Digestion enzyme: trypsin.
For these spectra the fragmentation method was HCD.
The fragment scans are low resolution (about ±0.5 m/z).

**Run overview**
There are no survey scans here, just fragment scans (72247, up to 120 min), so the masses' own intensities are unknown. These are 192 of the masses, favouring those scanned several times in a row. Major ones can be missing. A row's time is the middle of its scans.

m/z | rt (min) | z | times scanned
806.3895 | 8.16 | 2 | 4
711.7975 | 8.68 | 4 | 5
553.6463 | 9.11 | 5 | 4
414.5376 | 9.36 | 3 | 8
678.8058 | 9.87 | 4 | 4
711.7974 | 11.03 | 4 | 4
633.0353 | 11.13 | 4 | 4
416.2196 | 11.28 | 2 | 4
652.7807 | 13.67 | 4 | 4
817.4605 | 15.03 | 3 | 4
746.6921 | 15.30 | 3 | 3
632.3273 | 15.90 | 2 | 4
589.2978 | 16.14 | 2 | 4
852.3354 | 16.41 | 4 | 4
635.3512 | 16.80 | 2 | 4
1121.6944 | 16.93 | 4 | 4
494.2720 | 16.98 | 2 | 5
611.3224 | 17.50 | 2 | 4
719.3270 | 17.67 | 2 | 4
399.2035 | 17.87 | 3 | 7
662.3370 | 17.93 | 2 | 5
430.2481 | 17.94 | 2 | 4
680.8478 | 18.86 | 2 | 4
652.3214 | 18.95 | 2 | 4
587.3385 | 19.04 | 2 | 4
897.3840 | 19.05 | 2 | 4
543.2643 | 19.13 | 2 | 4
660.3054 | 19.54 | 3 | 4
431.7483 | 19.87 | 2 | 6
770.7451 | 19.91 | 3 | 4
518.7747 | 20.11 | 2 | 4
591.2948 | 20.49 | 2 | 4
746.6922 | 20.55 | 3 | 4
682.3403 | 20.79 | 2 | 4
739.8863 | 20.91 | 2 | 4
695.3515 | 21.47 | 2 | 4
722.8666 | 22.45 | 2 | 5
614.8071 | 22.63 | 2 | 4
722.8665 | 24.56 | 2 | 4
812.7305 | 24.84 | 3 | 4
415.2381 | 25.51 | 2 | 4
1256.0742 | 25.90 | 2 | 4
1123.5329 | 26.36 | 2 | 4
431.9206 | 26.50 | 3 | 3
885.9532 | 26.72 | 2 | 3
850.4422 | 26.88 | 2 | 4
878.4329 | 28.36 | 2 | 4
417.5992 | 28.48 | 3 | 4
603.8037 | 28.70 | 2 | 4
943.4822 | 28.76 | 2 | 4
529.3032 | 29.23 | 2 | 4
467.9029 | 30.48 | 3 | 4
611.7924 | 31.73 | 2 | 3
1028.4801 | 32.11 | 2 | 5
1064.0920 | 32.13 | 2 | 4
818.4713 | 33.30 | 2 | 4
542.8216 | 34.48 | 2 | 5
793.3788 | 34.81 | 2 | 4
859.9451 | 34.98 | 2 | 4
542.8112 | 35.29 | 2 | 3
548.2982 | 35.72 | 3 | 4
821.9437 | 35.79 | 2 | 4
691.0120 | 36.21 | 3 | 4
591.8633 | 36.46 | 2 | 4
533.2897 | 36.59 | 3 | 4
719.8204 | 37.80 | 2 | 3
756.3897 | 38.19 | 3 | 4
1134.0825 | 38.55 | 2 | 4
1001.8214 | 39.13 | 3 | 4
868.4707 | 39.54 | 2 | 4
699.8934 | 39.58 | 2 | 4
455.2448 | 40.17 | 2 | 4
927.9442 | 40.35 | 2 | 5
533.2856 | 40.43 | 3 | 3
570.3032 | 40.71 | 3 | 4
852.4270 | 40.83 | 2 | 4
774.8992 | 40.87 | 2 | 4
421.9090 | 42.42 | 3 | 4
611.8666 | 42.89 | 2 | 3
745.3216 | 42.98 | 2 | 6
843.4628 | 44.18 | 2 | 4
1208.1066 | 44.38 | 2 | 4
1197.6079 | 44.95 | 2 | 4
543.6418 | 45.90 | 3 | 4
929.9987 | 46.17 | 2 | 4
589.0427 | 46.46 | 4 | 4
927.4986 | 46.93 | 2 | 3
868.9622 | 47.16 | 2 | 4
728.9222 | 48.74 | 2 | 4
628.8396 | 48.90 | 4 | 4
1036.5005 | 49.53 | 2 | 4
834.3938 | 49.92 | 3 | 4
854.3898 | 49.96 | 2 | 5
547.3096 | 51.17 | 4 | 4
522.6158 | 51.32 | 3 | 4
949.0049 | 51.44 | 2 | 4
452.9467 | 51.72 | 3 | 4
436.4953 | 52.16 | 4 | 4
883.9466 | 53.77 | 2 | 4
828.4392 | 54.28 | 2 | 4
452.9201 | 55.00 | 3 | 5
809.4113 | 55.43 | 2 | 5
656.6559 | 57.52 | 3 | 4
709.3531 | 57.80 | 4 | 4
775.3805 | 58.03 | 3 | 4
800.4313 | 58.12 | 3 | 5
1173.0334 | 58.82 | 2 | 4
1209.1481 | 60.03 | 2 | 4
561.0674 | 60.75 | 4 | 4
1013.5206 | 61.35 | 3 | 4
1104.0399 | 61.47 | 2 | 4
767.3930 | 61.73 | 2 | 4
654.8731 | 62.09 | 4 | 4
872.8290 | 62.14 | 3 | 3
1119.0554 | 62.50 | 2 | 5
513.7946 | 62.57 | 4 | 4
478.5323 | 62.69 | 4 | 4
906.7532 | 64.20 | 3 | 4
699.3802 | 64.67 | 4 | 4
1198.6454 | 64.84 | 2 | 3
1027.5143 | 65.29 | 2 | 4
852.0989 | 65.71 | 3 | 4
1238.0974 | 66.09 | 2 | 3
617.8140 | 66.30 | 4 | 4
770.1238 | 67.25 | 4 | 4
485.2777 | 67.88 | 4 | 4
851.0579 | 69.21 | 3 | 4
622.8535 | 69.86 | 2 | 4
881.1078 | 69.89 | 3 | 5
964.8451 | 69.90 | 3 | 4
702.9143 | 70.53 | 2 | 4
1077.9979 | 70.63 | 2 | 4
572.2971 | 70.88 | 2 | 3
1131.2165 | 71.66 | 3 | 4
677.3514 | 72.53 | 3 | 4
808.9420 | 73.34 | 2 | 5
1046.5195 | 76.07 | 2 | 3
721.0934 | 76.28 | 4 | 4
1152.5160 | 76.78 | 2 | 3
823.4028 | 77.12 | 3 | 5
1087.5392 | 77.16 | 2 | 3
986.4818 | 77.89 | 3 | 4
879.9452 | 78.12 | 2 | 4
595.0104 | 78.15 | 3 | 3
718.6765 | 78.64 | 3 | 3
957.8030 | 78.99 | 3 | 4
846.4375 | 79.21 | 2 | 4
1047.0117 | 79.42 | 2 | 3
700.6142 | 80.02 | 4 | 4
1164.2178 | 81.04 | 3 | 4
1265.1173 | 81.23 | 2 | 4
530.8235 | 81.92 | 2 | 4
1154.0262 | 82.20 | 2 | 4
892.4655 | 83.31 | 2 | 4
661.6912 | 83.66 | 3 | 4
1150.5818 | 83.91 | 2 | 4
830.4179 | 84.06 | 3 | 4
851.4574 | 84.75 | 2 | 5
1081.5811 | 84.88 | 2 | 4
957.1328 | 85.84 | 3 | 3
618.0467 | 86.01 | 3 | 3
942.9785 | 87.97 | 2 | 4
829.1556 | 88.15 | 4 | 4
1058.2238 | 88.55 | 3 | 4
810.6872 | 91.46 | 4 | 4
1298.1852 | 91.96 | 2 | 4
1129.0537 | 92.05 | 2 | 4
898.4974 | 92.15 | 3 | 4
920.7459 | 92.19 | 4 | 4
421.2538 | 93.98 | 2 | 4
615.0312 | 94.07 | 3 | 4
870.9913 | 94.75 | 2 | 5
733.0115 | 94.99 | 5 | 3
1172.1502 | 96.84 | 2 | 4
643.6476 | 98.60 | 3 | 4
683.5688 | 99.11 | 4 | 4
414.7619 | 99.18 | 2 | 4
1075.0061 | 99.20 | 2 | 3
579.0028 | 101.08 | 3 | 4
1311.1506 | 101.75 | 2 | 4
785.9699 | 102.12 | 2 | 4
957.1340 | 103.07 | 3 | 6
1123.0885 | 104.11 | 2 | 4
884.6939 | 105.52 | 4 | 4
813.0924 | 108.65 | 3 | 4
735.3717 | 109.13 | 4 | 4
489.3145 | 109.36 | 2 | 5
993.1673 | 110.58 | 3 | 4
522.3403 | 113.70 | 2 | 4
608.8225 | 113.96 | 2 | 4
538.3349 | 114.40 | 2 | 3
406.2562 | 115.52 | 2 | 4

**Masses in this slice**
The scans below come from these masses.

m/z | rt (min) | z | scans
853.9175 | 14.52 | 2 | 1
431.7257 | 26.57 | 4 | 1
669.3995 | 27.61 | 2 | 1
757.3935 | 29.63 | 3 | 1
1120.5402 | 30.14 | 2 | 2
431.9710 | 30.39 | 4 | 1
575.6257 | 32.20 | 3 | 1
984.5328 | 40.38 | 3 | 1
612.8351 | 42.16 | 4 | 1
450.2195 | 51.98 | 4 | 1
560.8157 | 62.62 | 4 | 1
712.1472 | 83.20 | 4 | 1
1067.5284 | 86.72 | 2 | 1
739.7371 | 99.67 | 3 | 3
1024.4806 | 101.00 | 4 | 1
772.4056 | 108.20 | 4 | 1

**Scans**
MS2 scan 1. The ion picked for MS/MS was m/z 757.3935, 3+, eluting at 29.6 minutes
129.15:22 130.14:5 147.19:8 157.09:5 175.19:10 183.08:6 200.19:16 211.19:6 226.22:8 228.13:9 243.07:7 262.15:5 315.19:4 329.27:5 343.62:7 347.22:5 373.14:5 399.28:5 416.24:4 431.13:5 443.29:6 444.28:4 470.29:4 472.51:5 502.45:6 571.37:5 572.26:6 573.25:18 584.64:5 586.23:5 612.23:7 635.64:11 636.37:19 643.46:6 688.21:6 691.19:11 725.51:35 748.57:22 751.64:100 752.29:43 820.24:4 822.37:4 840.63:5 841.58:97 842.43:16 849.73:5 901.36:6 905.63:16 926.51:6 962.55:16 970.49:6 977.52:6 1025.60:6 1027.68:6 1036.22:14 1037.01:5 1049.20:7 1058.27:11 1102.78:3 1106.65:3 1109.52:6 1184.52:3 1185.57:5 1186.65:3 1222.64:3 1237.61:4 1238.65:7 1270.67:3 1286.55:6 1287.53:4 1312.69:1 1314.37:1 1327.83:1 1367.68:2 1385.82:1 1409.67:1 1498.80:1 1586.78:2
Best match: QAFNKPGELNIDRVN(+0.98)AQQAR (confidence 98%)
Explained peaks: 751.64 [p-H2O(3+)], 841.58 [y15(2+)], 725.51 [b7-H2O], 636.37 [y17-H2O(3+) or y17-NH3(3+)], 573.25 [y5], 962.55 [y17(2+)], 905.63 [y16(2+)], 200.19 [b2], 1036.22 [y18(2+)], 1058.27 [y9], 691.19 [y18(3+) or y12-H2O(2+)], 175.19 [y1], 228.13 [y2-H2O], 502.45 [y4], 926.51 [y8-NH3], 688.21 [y6], 572.26 [b5-NH3], 643.46 [y11(2+)], 183.08 [b2-NH3], 443.29 [b4-H2O], 586.23 [y10(2+)], 571.37 [b5-H2O], 472.51 [y8(2+)], 157.09 [y1-H2O], 849.73 [b15(2+)], 329.27 [b3-H2O], 347.22 [b3], 1327.83 [b12]

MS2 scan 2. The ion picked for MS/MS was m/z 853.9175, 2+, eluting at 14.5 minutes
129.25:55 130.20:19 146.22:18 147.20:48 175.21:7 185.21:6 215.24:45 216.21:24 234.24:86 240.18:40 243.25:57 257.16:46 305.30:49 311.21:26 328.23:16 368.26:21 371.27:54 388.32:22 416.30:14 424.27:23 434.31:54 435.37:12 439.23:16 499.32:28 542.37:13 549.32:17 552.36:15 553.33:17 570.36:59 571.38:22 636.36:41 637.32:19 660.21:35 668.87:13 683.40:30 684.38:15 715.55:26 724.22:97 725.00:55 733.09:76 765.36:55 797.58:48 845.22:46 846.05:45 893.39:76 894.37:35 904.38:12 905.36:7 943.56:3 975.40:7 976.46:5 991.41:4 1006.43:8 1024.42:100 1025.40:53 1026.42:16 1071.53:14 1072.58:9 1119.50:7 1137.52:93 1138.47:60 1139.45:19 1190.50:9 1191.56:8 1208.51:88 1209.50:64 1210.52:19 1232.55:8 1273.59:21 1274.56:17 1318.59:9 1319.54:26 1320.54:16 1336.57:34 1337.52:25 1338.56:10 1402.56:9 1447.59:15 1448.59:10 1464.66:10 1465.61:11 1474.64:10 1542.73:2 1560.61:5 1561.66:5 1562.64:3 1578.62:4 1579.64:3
Best match: LEQQALMKESDEASK (confidence 99%)
Explained peaks: 1024.42 [y9], 1137.52 [y10], 1208.51 [y11], 234.24 [y2], 893.39 [y8], 733.09 [y13(2+)], 1209.50 [y11 M+1], 1138.47 [y10 M+1], 570.36 [b5], 243.25 [b2], 129.25 [y1-H2O], 765.36 [y7], 371.27 [b3], 434.31 [y4], 1025.40 [y9 M+1], 305.30 [y3], 147.20 [y1], 797.58 [y14(2+)], 845.22 [p-H2O(2+)], 215.24 [a2], 636.36 [y6], 894.37 [y8 M+1], 1336.57 [y12], 683.40 [b6], 499.32 [b4], 1337.52 [y12 M+1], 571.38 [b5 M+1], 1273.59 [b11], 637.32 [y6 M+1], 553.33 [b5-NH3], 1274.56 [b11 M+1], 549.32 [y5], 684.38 [b6 M+1], 552.36 [b5-H2O], 416.30 [y4-H2O], 1071.53 [b9], 668.87 [y12(2+)], 542.37 [a5], 435.37 [y4 M+1], 1465.61 [y13 M+1], 1464.66 [y13], 1072.58 [b9 M+1], 1006.43 [y9-H2O], 1119.50 [y10-H2O], 1560.61 [b14], 1561.66 [b14 M+1], 1542.73 [b14-H2O]

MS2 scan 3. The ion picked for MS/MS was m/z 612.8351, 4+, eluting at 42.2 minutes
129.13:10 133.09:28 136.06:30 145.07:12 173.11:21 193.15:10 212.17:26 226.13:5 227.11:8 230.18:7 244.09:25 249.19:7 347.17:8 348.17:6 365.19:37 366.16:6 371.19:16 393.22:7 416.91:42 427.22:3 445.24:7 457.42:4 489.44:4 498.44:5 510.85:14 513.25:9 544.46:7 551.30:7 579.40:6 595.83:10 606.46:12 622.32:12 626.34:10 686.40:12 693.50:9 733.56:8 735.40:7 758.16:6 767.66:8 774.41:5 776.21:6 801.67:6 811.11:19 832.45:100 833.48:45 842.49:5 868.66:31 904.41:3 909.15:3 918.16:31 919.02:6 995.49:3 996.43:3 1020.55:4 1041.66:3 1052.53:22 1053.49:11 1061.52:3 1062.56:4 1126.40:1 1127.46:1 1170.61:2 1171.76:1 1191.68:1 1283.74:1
Best match: no confident match

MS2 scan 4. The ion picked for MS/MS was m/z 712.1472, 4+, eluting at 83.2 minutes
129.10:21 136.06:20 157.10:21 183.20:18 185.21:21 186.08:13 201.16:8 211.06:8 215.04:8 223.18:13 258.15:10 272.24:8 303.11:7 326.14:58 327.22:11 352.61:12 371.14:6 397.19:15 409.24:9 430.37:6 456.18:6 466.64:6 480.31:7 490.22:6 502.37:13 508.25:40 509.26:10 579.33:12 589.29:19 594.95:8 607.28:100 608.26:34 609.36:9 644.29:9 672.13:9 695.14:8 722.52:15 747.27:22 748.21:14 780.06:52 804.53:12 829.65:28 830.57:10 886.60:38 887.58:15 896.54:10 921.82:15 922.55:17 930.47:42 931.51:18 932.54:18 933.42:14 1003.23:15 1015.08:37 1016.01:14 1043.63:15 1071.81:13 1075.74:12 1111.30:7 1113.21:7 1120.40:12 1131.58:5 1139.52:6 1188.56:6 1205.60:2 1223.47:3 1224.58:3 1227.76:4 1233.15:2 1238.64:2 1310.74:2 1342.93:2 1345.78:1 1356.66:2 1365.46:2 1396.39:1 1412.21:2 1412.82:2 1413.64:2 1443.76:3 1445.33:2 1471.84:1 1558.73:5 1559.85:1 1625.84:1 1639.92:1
Best match: HTGLVVPLDAANVDTDAIIPK(+42.05)QFLQK (confidence 75%)
Explained peaks: 607.28 [b6], 780.06 [y13(2+)], 930.47 [y7], 508.25 [b5], 886.60 [y15(2+)], 1015.08 [y18(2+)], 608.26 [b6 M+1], 829.65 [y14(2+)], 747.27 [y20(3+)], 129.10 [y1-H2O], 589.29 [b6-H2O], 931.51 [y7 M+1], 1043.63 [y8], 921.82 [y16(2+)], 502.37 [b10(2+)], 1071.81 [y19(2+)], 352.61 [b7(2+)], 1120.40 [y20(2+)], 579.33 [a6 or y9(2+)], 258.15 [y2-NH3], 509.26 [b5 M+1], 644.29 [b13(2+)], 409.24 [b4 or b8(2+)], 672.13 [y11(2+)], 211.06 [a2], 594.95 [b12(2+)], 1111.30 [y20-H2O(2+)], 480.31 [a5], 371.14 [y3-NH3], 490.22 [b5-H2O], 1188.56 [b12], 466.64 [b9(2+)], 1558.73 [y13], 1227.76 [y10], 1443.76 [y12], 1342.93 [y11], 1559.85 [y13 M+1]

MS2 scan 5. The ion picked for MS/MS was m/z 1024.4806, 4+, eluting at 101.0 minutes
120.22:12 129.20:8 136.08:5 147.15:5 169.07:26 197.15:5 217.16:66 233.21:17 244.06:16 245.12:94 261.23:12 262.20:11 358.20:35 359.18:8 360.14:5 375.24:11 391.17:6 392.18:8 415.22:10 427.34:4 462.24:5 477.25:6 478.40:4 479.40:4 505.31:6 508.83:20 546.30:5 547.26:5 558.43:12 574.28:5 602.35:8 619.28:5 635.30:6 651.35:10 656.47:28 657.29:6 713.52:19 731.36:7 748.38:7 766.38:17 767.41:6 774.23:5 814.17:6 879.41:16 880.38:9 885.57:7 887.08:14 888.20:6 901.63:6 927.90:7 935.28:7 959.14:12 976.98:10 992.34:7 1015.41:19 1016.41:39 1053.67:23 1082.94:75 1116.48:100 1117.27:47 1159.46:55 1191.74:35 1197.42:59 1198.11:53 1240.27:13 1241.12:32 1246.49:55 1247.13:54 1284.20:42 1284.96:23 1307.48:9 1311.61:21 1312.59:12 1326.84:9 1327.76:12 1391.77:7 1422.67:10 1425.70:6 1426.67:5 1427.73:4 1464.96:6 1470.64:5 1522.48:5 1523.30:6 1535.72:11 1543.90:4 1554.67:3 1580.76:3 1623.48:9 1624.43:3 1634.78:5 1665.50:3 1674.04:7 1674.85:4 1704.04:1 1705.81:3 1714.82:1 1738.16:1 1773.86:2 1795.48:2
Best match: IMLFNETSDDFEFNADRYLFAEN(+0.98)PVVHLDTATSGSK (confidence 40%) or IMLFNETSDDFEFN(+0.98)ADRYLFAENPVVHLDTATSGSK (confidence 35%) or IMLFNETSDDFEFNADRYLFAENPVVHLDTATSGSK picked at isotope +1 (confidence 10%)
Explained peaks (first sequence): 1116.48 [y30(3+)], 245.12 [b2], 1082.94 [y29(3+)], 217.16 [a2], 1246.49 [y33(3+)], 1159.46 [y31(3+)], 1284.20 [y34(3+)], 1016.41 [y10], 358.20 [b3], 656.47 [y13(2+)], 1311.61 [y13], 508.83 [y10(2+)], 766.38 [y8], 879.41 [y9], 1240.27 [b32(3+)], 1312.59 [y13 M+1], 120.22 [imm(F)], 558.43 [y11(2+)], 651.35 [y7], 1326.84 [b22-NH3(2+) or y24(2+)], 880.38 [y9 M+1], 602.35 [b5-NH3], 359.18 [b3 M+1], 1391.77 [y25(2+)], 731.36 [b6-NH3], 748.38 [b6], 767.41 [y8 M+1], 505.31 [b4], 477.25 [a4], 147.15 [y1], 462.24 [y5-NH3], 619.28 [b5], 136.08 [imm(Y)], 1773.86 [y17]

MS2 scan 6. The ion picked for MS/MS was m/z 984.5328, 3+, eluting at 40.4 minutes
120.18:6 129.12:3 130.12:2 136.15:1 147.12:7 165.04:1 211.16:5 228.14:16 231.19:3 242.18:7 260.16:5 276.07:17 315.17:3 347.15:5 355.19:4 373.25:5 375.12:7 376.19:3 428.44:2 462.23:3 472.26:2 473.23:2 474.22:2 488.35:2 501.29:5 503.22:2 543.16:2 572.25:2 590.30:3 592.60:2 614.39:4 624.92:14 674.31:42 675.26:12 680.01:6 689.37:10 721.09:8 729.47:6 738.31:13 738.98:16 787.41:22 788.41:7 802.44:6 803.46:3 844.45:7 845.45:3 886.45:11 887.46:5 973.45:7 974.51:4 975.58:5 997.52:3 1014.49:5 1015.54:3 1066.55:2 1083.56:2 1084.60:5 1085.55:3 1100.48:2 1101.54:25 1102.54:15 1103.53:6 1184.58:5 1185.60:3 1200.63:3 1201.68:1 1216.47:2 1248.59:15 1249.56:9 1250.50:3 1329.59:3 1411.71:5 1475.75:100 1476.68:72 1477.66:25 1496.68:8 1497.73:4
Best match: DLFDVVIVQAEKPNFFNDKRRPFR picked at isotope +1 (confidence 75%)
Explained peaks: 1101.54 [b19-H2O(2+)], 689.37 [b6], 1496.68 [y11], 120.18 [imm(F)], 802.44 [b7], 211.16 [b2-H2O], 1497.73 [y11 M+1], 590.30 [b5], 803.46 [b7 M+1], 572.25 [b5-H2O], 1083.56 [b10-NH3]

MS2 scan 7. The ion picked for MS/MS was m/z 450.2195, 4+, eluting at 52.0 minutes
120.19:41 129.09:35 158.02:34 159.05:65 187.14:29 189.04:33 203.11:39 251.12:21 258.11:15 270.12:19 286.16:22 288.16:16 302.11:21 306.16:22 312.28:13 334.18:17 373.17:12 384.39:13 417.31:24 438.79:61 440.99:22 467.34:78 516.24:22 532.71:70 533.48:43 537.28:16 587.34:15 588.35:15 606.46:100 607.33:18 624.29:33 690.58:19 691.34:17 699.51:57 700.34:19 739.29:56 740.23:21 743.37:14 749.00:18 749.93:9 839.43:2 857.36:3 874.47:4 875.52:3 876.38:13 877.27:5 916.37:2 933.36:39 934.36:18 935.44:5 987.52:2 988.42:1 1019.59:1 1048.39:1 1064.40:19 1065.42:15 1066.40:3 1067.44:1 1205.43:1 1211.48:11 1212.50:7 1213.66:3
Best match: LGMVWFMGHDSSKFR (confidence 99%)
Explained peaks: 606.46 [y10(2+)], 467.34 [y8(2+)], 532.71 [y9(2+)], 159.05 [imm(W)], 438.79 [y7(2+)], 699.51 [y11(2+)], 739.29 [y6], 120.19 [imm(F)], 933.36 [y8], 158.02 [y1-NH3], 624.29 [y5], 740.23 [y6 M+1], 302.11 [b3], 1064.40 [y9], 934.36 [y8 M+1], 749.00 [y12(2+)], 537.28 [y4], 1065.42 [y9 M+1], 587.34 [b5], 876.38 [y7], 373.17 [a4], 1211.48 [y10], 1212.50 [y10 M+1], 877.27 [y7 M+1]

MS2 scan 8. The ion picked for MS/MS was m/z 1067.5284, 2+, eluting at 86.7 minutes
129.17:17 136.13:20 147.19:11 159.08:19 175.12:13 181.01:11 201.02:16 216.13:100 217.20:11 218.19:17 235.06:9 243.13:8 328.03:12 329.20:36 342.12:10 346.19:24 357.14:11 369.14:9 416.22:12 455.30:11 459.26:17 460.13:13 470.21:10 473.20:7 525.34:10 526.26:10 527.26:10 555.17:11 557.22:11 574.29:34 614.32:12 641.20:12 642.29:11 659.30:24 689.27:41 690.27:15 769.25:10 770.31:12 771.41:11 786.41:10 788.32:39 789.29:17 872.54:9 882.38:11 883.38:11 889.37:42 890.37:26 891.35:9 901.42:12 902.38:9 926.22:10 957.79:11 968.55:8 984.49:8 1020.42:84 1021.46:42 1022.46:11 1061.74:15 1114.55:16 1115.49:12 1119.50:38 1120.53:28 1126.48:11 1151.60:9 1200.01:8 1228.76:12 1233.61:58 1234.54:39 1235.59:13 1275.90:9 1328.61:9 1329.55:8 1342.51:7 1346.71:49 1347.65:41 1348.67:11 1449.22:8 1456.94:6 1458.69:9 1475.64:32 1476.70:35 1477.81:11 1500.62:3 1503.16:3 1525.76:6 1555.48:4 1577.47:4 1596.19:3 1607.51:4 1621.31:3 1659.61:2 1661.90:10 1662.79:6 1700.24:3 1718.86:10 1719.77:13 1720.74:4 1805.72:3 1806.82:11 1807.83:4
Best match: SQLSGWELNVMTVDDLQAK (confidence 99%)
Explained peaks: 216.13 [b2], 1020.42 [y9], 1233.61 [y11], 1346.71 [y12], 1021.46 [y9 M+1], 889.37 [y8], 689.27 [y6], 1347.65 [y12 M+1], 1234.54 [y11 M+1], 788.32 [b7 or y7], 1119.50 [y10], 329.20 [b3], 1476.70 [y13 M+1], 574.29 [y5], 1475.64 [y13], 1120.53 [y10 M+1], 890.37 [y8 M+1], 659.30 [b6], 346.19 [y3], 159.08 [imm(W)], 129.17 [y1-H2O], 459.26 [y4], 218.19 [y2], 201.02 [y2-NH3], 1114.55 [b10], 690.27 [y6 M+1], 416.22 [b4], 901.42 [b8], 641.20 [b6-H2O], 1115.49 [b10 M+1], 770.31 [b7-H2O], 455.30 [b5-H2O], 883.38 [b8-H2O], 557.22 [y5-NH3], 147.19 [y1], 1661.90 [y14], 1718.86 [y15], 1458.69 [y13-NH3], 1328.61 [b12-H2O], 902.38 [b8 M+1], 473.20 [b5], 1662.79 [y14 M+1], 1805.72 [y16]

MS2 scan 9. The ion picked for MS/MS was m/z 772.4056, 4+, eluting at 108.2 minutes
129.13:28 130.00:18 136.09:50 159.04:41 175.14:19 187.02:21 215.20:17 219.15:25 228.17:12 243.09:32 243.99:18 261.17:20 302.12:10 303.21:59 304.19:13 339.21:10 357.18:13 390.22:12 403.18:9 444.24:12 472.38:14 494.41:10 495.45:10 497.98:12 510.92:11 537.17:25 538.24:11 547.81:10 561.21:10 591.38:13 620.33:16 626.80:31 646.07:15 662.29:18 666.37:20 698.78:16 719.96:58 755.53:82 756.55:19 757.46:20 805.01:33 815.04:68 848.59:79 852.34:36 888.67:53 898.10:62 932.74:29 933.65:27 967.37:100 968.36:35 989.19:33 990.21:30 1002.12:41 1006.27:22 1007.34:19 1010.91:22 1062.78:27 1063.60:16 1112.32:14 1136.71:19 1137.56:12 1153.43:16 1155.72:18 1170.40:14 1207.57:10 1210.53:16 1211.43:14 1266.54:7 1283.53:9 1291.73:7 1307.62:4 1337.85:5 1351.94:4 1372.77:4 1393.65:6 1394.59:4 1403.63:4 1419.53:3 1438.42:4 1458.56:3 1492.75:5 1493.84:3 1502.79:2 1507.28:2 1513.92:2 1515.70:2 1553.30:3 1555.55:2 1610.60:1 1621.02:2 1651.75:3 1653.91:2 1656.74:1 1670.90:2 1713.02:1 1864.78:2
Best match: FAIADSGLSVSELVSVAWASASTFRGGDKR picked at isotope +2 (confidence 90%)
Explained peaks: 755.53 [y14(2+)], 848.59 [y16(2+)], 815.04 [b17-H2O(2+)], 898.10 [y17(2+)], 303.21 [y2], 719.96 [y13(2+)], 159.04 [imm(W)], 805.01 [y15(2+)], 626.80 [y12(2+)], 1062.78 [y20(2+)], 219.15 [b2], 537.17 [y15(3+)], 757.46 [b8-H2O], 175.14 [y1], 662.29 [b7], 1155.72 [y22(2+)], 646.07 [b13(2+)], 1112.32 [y21(2+)], 591.38 [y11(2+)], 547.81 [y10(2+)], 403.18 [b4], 1492.75 [y14-NH3], 1372.77 [b14-NH3], 1493.84 [y14-NH3 M+1]

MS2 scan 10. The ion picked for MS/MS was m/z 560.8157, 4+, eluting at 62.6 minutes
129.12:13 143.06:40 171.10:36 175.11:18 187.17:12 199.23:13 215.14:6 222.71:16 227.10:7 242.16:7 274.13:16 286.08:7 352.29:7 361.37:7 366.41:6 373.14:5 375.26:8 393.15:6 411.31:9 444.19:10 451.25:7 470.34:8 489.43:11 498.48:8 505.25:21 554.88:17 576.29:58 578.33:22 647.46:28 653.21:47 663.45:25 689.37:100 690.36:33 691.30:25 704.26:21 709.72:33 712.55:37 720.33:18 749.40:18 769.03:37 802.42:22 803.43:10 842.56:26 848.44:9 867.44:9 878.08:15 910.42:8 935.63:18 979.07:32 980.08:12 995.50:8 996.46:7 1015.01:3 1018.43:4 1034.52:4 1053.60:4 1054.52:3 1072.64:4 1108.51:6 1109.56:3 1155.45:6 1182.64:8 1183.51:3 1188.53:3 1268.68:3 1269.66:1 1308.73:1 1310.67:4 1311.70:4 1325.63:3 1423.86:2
Best match: LGLSDAFLIKENHIIASGSVR (confidence 99%)
Explained peaks: 689.37 [y7], 576.29 [y6], 653.21 [y18(3+)], 143.06 [a2], 712.55 [y13(2+)], 769.03 [y14(2+)], 171.10 [b2], 709.72 [y20(3+)], 690.36 [y7 M+1], 979.07 [y18(2+)], 842.56 [y15(2+)], 802.42 [y8], 505.25 [y5], 704.26 [b7], 175.11 [y1], 720.33 [b13(2+)], 935.63 [y17(2+)], 274.13 [y2], 878.08 [y16(2+)], 803.43 [y8 M+1], 470.34 [y9(2+)], 1182.64 [y11], 1310.67 [y12], 1053.60 [y10], 1311.70 [y12 M+1], 1054.52 [y10 M+1], 1183.51 [y11 M+1], 1423.86 [y13]

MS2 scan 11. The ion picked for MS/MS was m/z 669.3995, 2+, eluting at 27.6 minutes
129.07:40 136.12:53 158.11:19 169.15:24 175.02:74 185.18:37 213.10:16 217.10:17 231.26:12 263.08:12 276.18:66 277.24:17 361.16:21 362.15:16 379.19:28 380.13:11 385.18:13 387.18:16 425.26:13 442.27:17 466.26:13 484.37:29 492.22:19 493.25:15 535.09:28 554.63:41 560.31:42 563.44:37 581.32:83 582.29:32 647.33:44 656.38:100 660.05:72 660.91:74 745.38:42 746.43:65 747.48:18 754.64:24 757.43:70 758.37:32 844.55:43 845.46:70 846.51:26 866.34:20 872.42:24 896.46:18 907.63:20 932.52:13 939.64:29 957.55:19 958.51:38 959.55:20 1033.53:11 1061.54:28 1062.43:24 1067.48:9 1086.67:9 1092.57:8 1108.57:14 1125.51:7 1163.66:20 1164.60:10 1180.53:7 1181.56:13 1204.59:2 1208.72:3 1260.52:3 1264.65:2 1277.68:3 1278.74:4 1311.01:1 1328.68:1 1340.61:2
Best match: VIPRN(+0.98)TTIPVAR (confidence 99%)
Explained peaks: 656.38 [y6], 581.32 [b5], 175.02 [y1], 660.05 [p-H2O(2+)], 757.43 [y7], 185.18 [a2], 563.44 [y10(2+) or b5-H2O], 758.37 [y7 M+1], 582.29 [b5 M+1], 379.19 [y7(2+)], 872.42 [y8], 1163.66 [b11], 158.11 [y1-NH3], 896.46 [b8], 442.27 [y4], 213.10 [b2], 1108.57 [y10-NH3], 466.26 [b4], 425.26 [y4-NH3], 1164.60 [b11 M+1], 1092.57 [b10], 1125.51 [y10]

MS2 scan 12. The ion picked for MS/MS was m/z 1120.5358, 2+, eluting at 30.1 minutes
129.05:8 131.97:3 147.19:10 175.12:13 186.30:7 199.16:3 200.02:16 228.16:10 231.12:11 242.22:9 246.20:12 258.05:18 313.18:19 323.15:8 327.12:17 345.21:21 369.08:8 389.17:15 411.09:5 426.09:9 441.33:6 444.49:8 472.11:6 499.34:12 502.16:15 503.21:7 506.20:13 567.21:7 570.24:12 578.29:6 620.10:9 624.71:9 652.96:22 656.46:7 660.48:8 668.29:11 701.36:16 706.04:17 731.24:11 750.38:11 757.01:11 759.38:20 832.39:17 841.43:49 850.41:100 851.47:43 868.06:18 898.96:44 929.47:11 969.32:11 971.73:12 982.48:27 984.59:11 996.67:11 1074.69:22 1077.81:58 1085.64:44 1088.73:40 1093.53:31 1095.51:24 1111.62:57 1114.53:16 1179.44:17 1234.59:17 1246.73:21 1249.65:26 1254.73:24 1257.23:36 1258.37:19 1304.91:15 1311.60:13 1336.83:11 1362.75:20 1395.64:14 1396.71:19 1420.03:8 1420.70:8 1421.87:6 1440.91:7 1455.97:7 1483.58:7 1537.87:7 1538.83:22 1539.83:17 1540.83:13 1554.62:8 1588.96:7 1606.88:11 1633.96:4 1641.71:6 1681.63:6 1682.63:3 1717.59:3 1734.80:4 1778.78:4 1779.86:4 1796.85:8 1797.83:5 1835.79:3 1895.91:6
Best match: ASSVVN(+0.98)TAFEQREVSQTEEK (confidence 99%)
Explained peaks: 850.41 [a9], 1111.62 [p-H2O(2+)], 841.43 [y14(2+)], 898.96 [y15(2+)], 345.21 [b4], 1362.75 [y11], 868.06 [b16(2+)], 258.05 [y2-H2O], 327.12 [b4-H2O], 506.20 [y4], 246.20 [b3], 731.24 [b8], 1606.88 [b15], 147.19 [y1], 228.16 [b3-H2O], 426.09 [b5-H2O], 444.49 [b5], 129.05 [y1-H2O], 660.48 [b7], 1420.70 [b13], 1796.85 [y15], 1588.96 [b15-H2O], 1421.87 [b13 M+1], 1895.91 [y16], 1681.63 [y14], 1797.83 [y15 M+1], 1778.78 [y15-H2O], 1734.80 [b16], 1835.79 [b17], 1682.63 [y14 M+1]

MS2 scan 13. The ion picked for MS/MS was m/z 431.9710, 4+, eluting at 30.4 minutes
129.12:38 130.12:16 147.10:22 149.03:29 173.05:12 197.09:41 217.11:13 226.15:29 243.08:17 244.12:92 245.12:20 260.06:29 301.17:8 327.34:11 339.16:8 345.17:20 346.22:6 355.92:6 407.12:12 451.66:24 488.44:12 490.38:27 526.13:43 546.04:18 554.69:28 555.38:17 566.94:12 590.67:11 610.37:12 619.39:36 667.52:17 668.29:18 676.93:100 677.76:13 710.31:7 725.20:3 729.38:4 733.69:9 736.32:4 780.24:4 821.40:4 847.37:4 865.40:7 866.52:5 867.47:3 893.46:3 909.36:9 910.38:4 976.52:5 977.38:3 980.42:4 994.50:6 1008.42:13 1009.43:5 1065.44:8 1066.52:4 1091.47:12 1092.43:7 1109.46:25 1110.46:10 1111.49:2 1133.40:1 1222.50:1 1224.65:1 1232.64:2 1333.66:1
Best match: MQLN(+0.98)EELRHEVTPK (confidence 90%)
Explained peaks: 676.93 [y11(2+)], 244.12 [y2], 526.13 [y13-H2O(3+)], 129.12 [y1-H2O], 619.39 [y10(2+)], 226.15 [y2-H2O], 260.06 [b2], 554.69 [y9(2+)], 490.38 [y8(2+)], 451.66 [y11(3+)], 147.10 [y1], 345.17 [y3], 243.08 [b2-NH3], 610.37 [y10-H2O(2+)], 173.05 [y3(2+)], 1091.47 [y9-NH3], 327.34 [y8(3+) or y3-H2O], 733.69 [y12(2+)], 710.31 [y6], 1092.43 [y9-NH3 M+1], 729.38 [b6-NH3]

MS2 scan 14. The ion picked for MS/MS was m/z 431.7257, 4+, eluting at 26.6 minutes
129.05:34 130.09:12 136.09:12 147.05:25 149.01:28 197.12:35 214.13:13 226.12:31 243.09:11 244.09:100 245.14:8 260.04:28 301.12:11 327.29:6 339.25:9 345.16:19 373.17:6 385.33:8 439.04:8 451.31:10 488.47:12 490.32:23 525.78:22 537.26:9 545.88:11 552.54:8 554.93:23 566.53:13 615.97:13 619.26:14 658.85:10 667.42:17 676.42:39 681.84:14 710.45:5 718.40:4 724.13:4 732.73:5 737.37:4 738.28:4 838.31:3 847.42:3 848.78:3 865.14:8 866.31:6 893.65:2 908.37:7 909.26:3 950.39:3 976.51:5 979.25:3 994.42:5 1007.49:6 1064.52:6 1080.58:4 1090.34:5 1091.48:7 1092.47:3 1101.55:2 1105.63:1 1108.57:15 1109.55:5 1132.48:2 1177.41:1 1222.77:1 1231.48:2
Compared with scan 13, this peptide measures about 0.98 Da lighter. Recurring here: scan 13's y1, y2, y3, y6, y8(2+), y9(2+), y10(2+) and y11(3+).
Best match: MQLNEELRHEVTPK (confidence 99%)
Explained peaks: 244.09 [y2], 676.42 [y11(2+)], 129.05 [y1-H2O], 226.12 [y2-H2O], 260.04 [b2], 147.05 [y1], 490.32 [y8(2+)], 554.93 [y9(2+)], 345.16 [y3], 667.42 [y11-H2O(2+)], 1108.57 [y9], 619.26 [y10(2+)], 243.09 [b2-NH3], 545.88 [y9-H2O(2+)], 451.31 [y11(3+)], 1091.48 [y9-NH3], 373.17 [b3], 710.45 [y6], 1109.55 [y9 M+1], 1092.47 [y9-NH3 M+1]

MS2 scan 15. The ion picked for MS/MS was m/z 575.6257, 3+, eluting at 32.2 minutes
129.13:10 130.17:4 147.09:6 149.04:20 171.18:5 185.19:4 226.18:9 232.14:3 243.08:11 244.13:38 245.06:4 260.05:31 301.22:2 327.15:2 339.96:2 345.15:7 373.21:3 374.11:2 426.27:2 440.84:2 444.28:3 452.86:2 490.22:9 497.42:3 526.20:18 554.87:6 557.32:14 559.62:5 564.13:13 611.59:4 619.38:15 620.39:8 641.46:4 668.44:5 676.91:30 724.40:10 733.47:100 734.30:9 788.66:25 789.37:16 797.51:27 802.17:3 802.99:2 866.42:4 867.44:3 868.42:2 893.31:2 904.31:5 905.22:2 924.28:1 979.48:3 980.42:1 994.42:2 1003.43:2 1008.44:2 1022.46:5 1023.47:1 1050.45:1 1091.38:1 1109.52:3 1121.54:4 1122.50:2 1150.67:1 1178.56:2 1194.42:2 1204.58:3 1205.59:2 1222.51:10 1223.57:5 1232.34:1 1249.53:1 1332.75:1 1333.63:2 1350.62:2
The same neutral mass as scan 13, at another charge, but 2 min later. Recurring here: that scan's b2, y1, y2, y8(2+), y9(2+), y10(2+), y11(2+) and y12(2+).
Best match: MQLN(+0.98)EELRHEVTPK (confidence 90%)
Explained peaks: 733.47 [y12(2+)], 244.13 [y2], 260.05 [b2], 676.91 [y11(2+)], 797.51 [y13(2+)], 788.66 [y13-H2O(2+)], 619.38 [y10(2+)], 243.08 [b2-NH3], 724.40 [y12-H2O(2+)], 129.13 [y1-H2O], 490.22 [y8(2+)], 226.18 [y2-H2O], 554.87 [y9(2+)], 147.09 [y1], 866.42 [y7], 641.46 [b10(2+)], 232.14 [a2], 867.44 [y7 M+1], 444.28 [y4], 373.21 [b3], 979.48 [y8], 980.42 [y8 M+1]

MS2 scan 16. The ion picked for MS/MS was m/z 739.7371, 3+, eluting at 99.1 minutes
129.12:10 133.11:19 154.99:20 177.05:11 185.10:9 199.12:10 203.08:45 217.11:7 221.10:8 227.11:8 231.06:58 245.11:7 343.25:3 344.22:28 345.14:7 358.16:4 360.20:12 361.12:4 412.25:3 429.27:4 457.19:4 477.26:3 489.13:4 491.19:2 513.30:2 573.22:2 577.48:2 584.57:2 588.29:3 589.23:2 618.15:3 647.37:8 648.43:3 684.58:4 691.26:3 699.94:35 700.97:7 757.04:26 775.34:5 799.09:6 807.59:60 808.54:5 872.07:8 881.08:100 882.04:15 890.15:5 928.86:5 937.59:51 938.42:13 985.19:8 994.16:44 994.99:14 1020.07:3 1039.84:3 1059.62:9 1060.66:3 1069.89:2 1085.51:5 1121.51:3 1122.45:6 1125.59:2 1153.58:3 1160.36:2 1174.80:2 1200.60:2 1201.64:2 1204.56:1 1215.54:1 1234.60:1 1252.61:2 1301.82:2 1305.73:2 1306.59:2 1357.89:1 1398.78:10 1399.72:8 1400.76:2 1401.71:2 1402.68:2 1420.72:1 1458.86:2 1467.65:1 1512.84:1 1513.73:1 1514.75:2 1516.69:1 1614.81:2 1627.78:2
Best match: VMLLFTNPTDVERLVEGGVK (confidence 50%) or VMLLFTNPTDVERIVEGGVK (confidence 50%)
Mass alone cannot separate the I and L versions.
Explained peaks (first sequence): 881.08 [y16(2+)], 807.59 [y15(2+)], 231.06 [b2], 937.59 [y17(2+)], 203.08 [a2], 994.16 [y18(2+)], 699.94 [y13(2+)], 344.22 [b3], 757.04 [y14(2+)], 360.20 [y4], 129.12 [y1-H2O], 1398.78 [y13], 1059.62 [y19(2+)], 872.07 [y16-H2O(2+)], 985.19 [y18-H2O(2+)], 1399.72 [y13 M+1], 245.11 [y5(2+)], 1085.51 [y10], 489.13 [y5], 361.12 [y4 M+1], 457.19 [b4], 343.25 [y4-NH3], 588.29 [y6], 1301.82 [y12], 1200.60 [y11], 1201.64 [y11 M+1], 1513.73 [y14 M+1], 1512.84 [y14], 1516.69 [b13]

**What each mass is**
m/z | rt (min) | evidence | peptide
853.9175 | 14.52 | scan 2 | LEQQALMKESDEASK
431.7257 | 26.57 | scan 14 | MQLNEELRHEVTPK
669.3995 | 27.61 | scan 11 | VIPRN(+0.98)TTIPVAR
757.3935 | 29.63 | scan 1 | QAFNKPGELNIDRVN(+0.98)AQQAR
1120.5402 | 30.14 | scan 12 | ASSVVN(+0.98)TAFEQREVSQTEEK
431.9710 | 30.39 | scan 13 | MQLN(+0.98)EELRHEVTPK
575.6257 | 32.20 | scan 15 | MQLN(+0.98)EELRHEVTPK
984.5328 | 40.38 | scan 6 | DLFDVVIVQAEKPNFFNDKRRPFR picked at isotope +1 (uncertain)
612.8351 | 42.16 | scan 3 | unknown
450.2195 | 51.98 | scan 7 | LGMVWFMGHDSSKFR
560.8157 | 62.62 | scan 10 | LGLSDAFLIKENHIIASGSVR
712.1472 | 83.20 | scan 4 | HTGLVVPLDAANVDTDAIIPK(+42.05)QFLQK (uncertain)
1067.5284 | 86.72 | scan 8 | SQLSGWELNVMTVDDLQAK
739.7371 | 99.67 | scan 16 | VMLLFTNPTDVERLVEGGVK (I or L uncertain)
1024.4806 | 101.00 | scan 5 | IMLFNETSDDFEFNADRYLFAEN(+0.98)PVVHLDTATSGSK (modification uncertain)
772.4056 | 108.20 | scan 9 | FAIADSGLSVSELVSVAWASASTFRGGDKR picked at isotope +2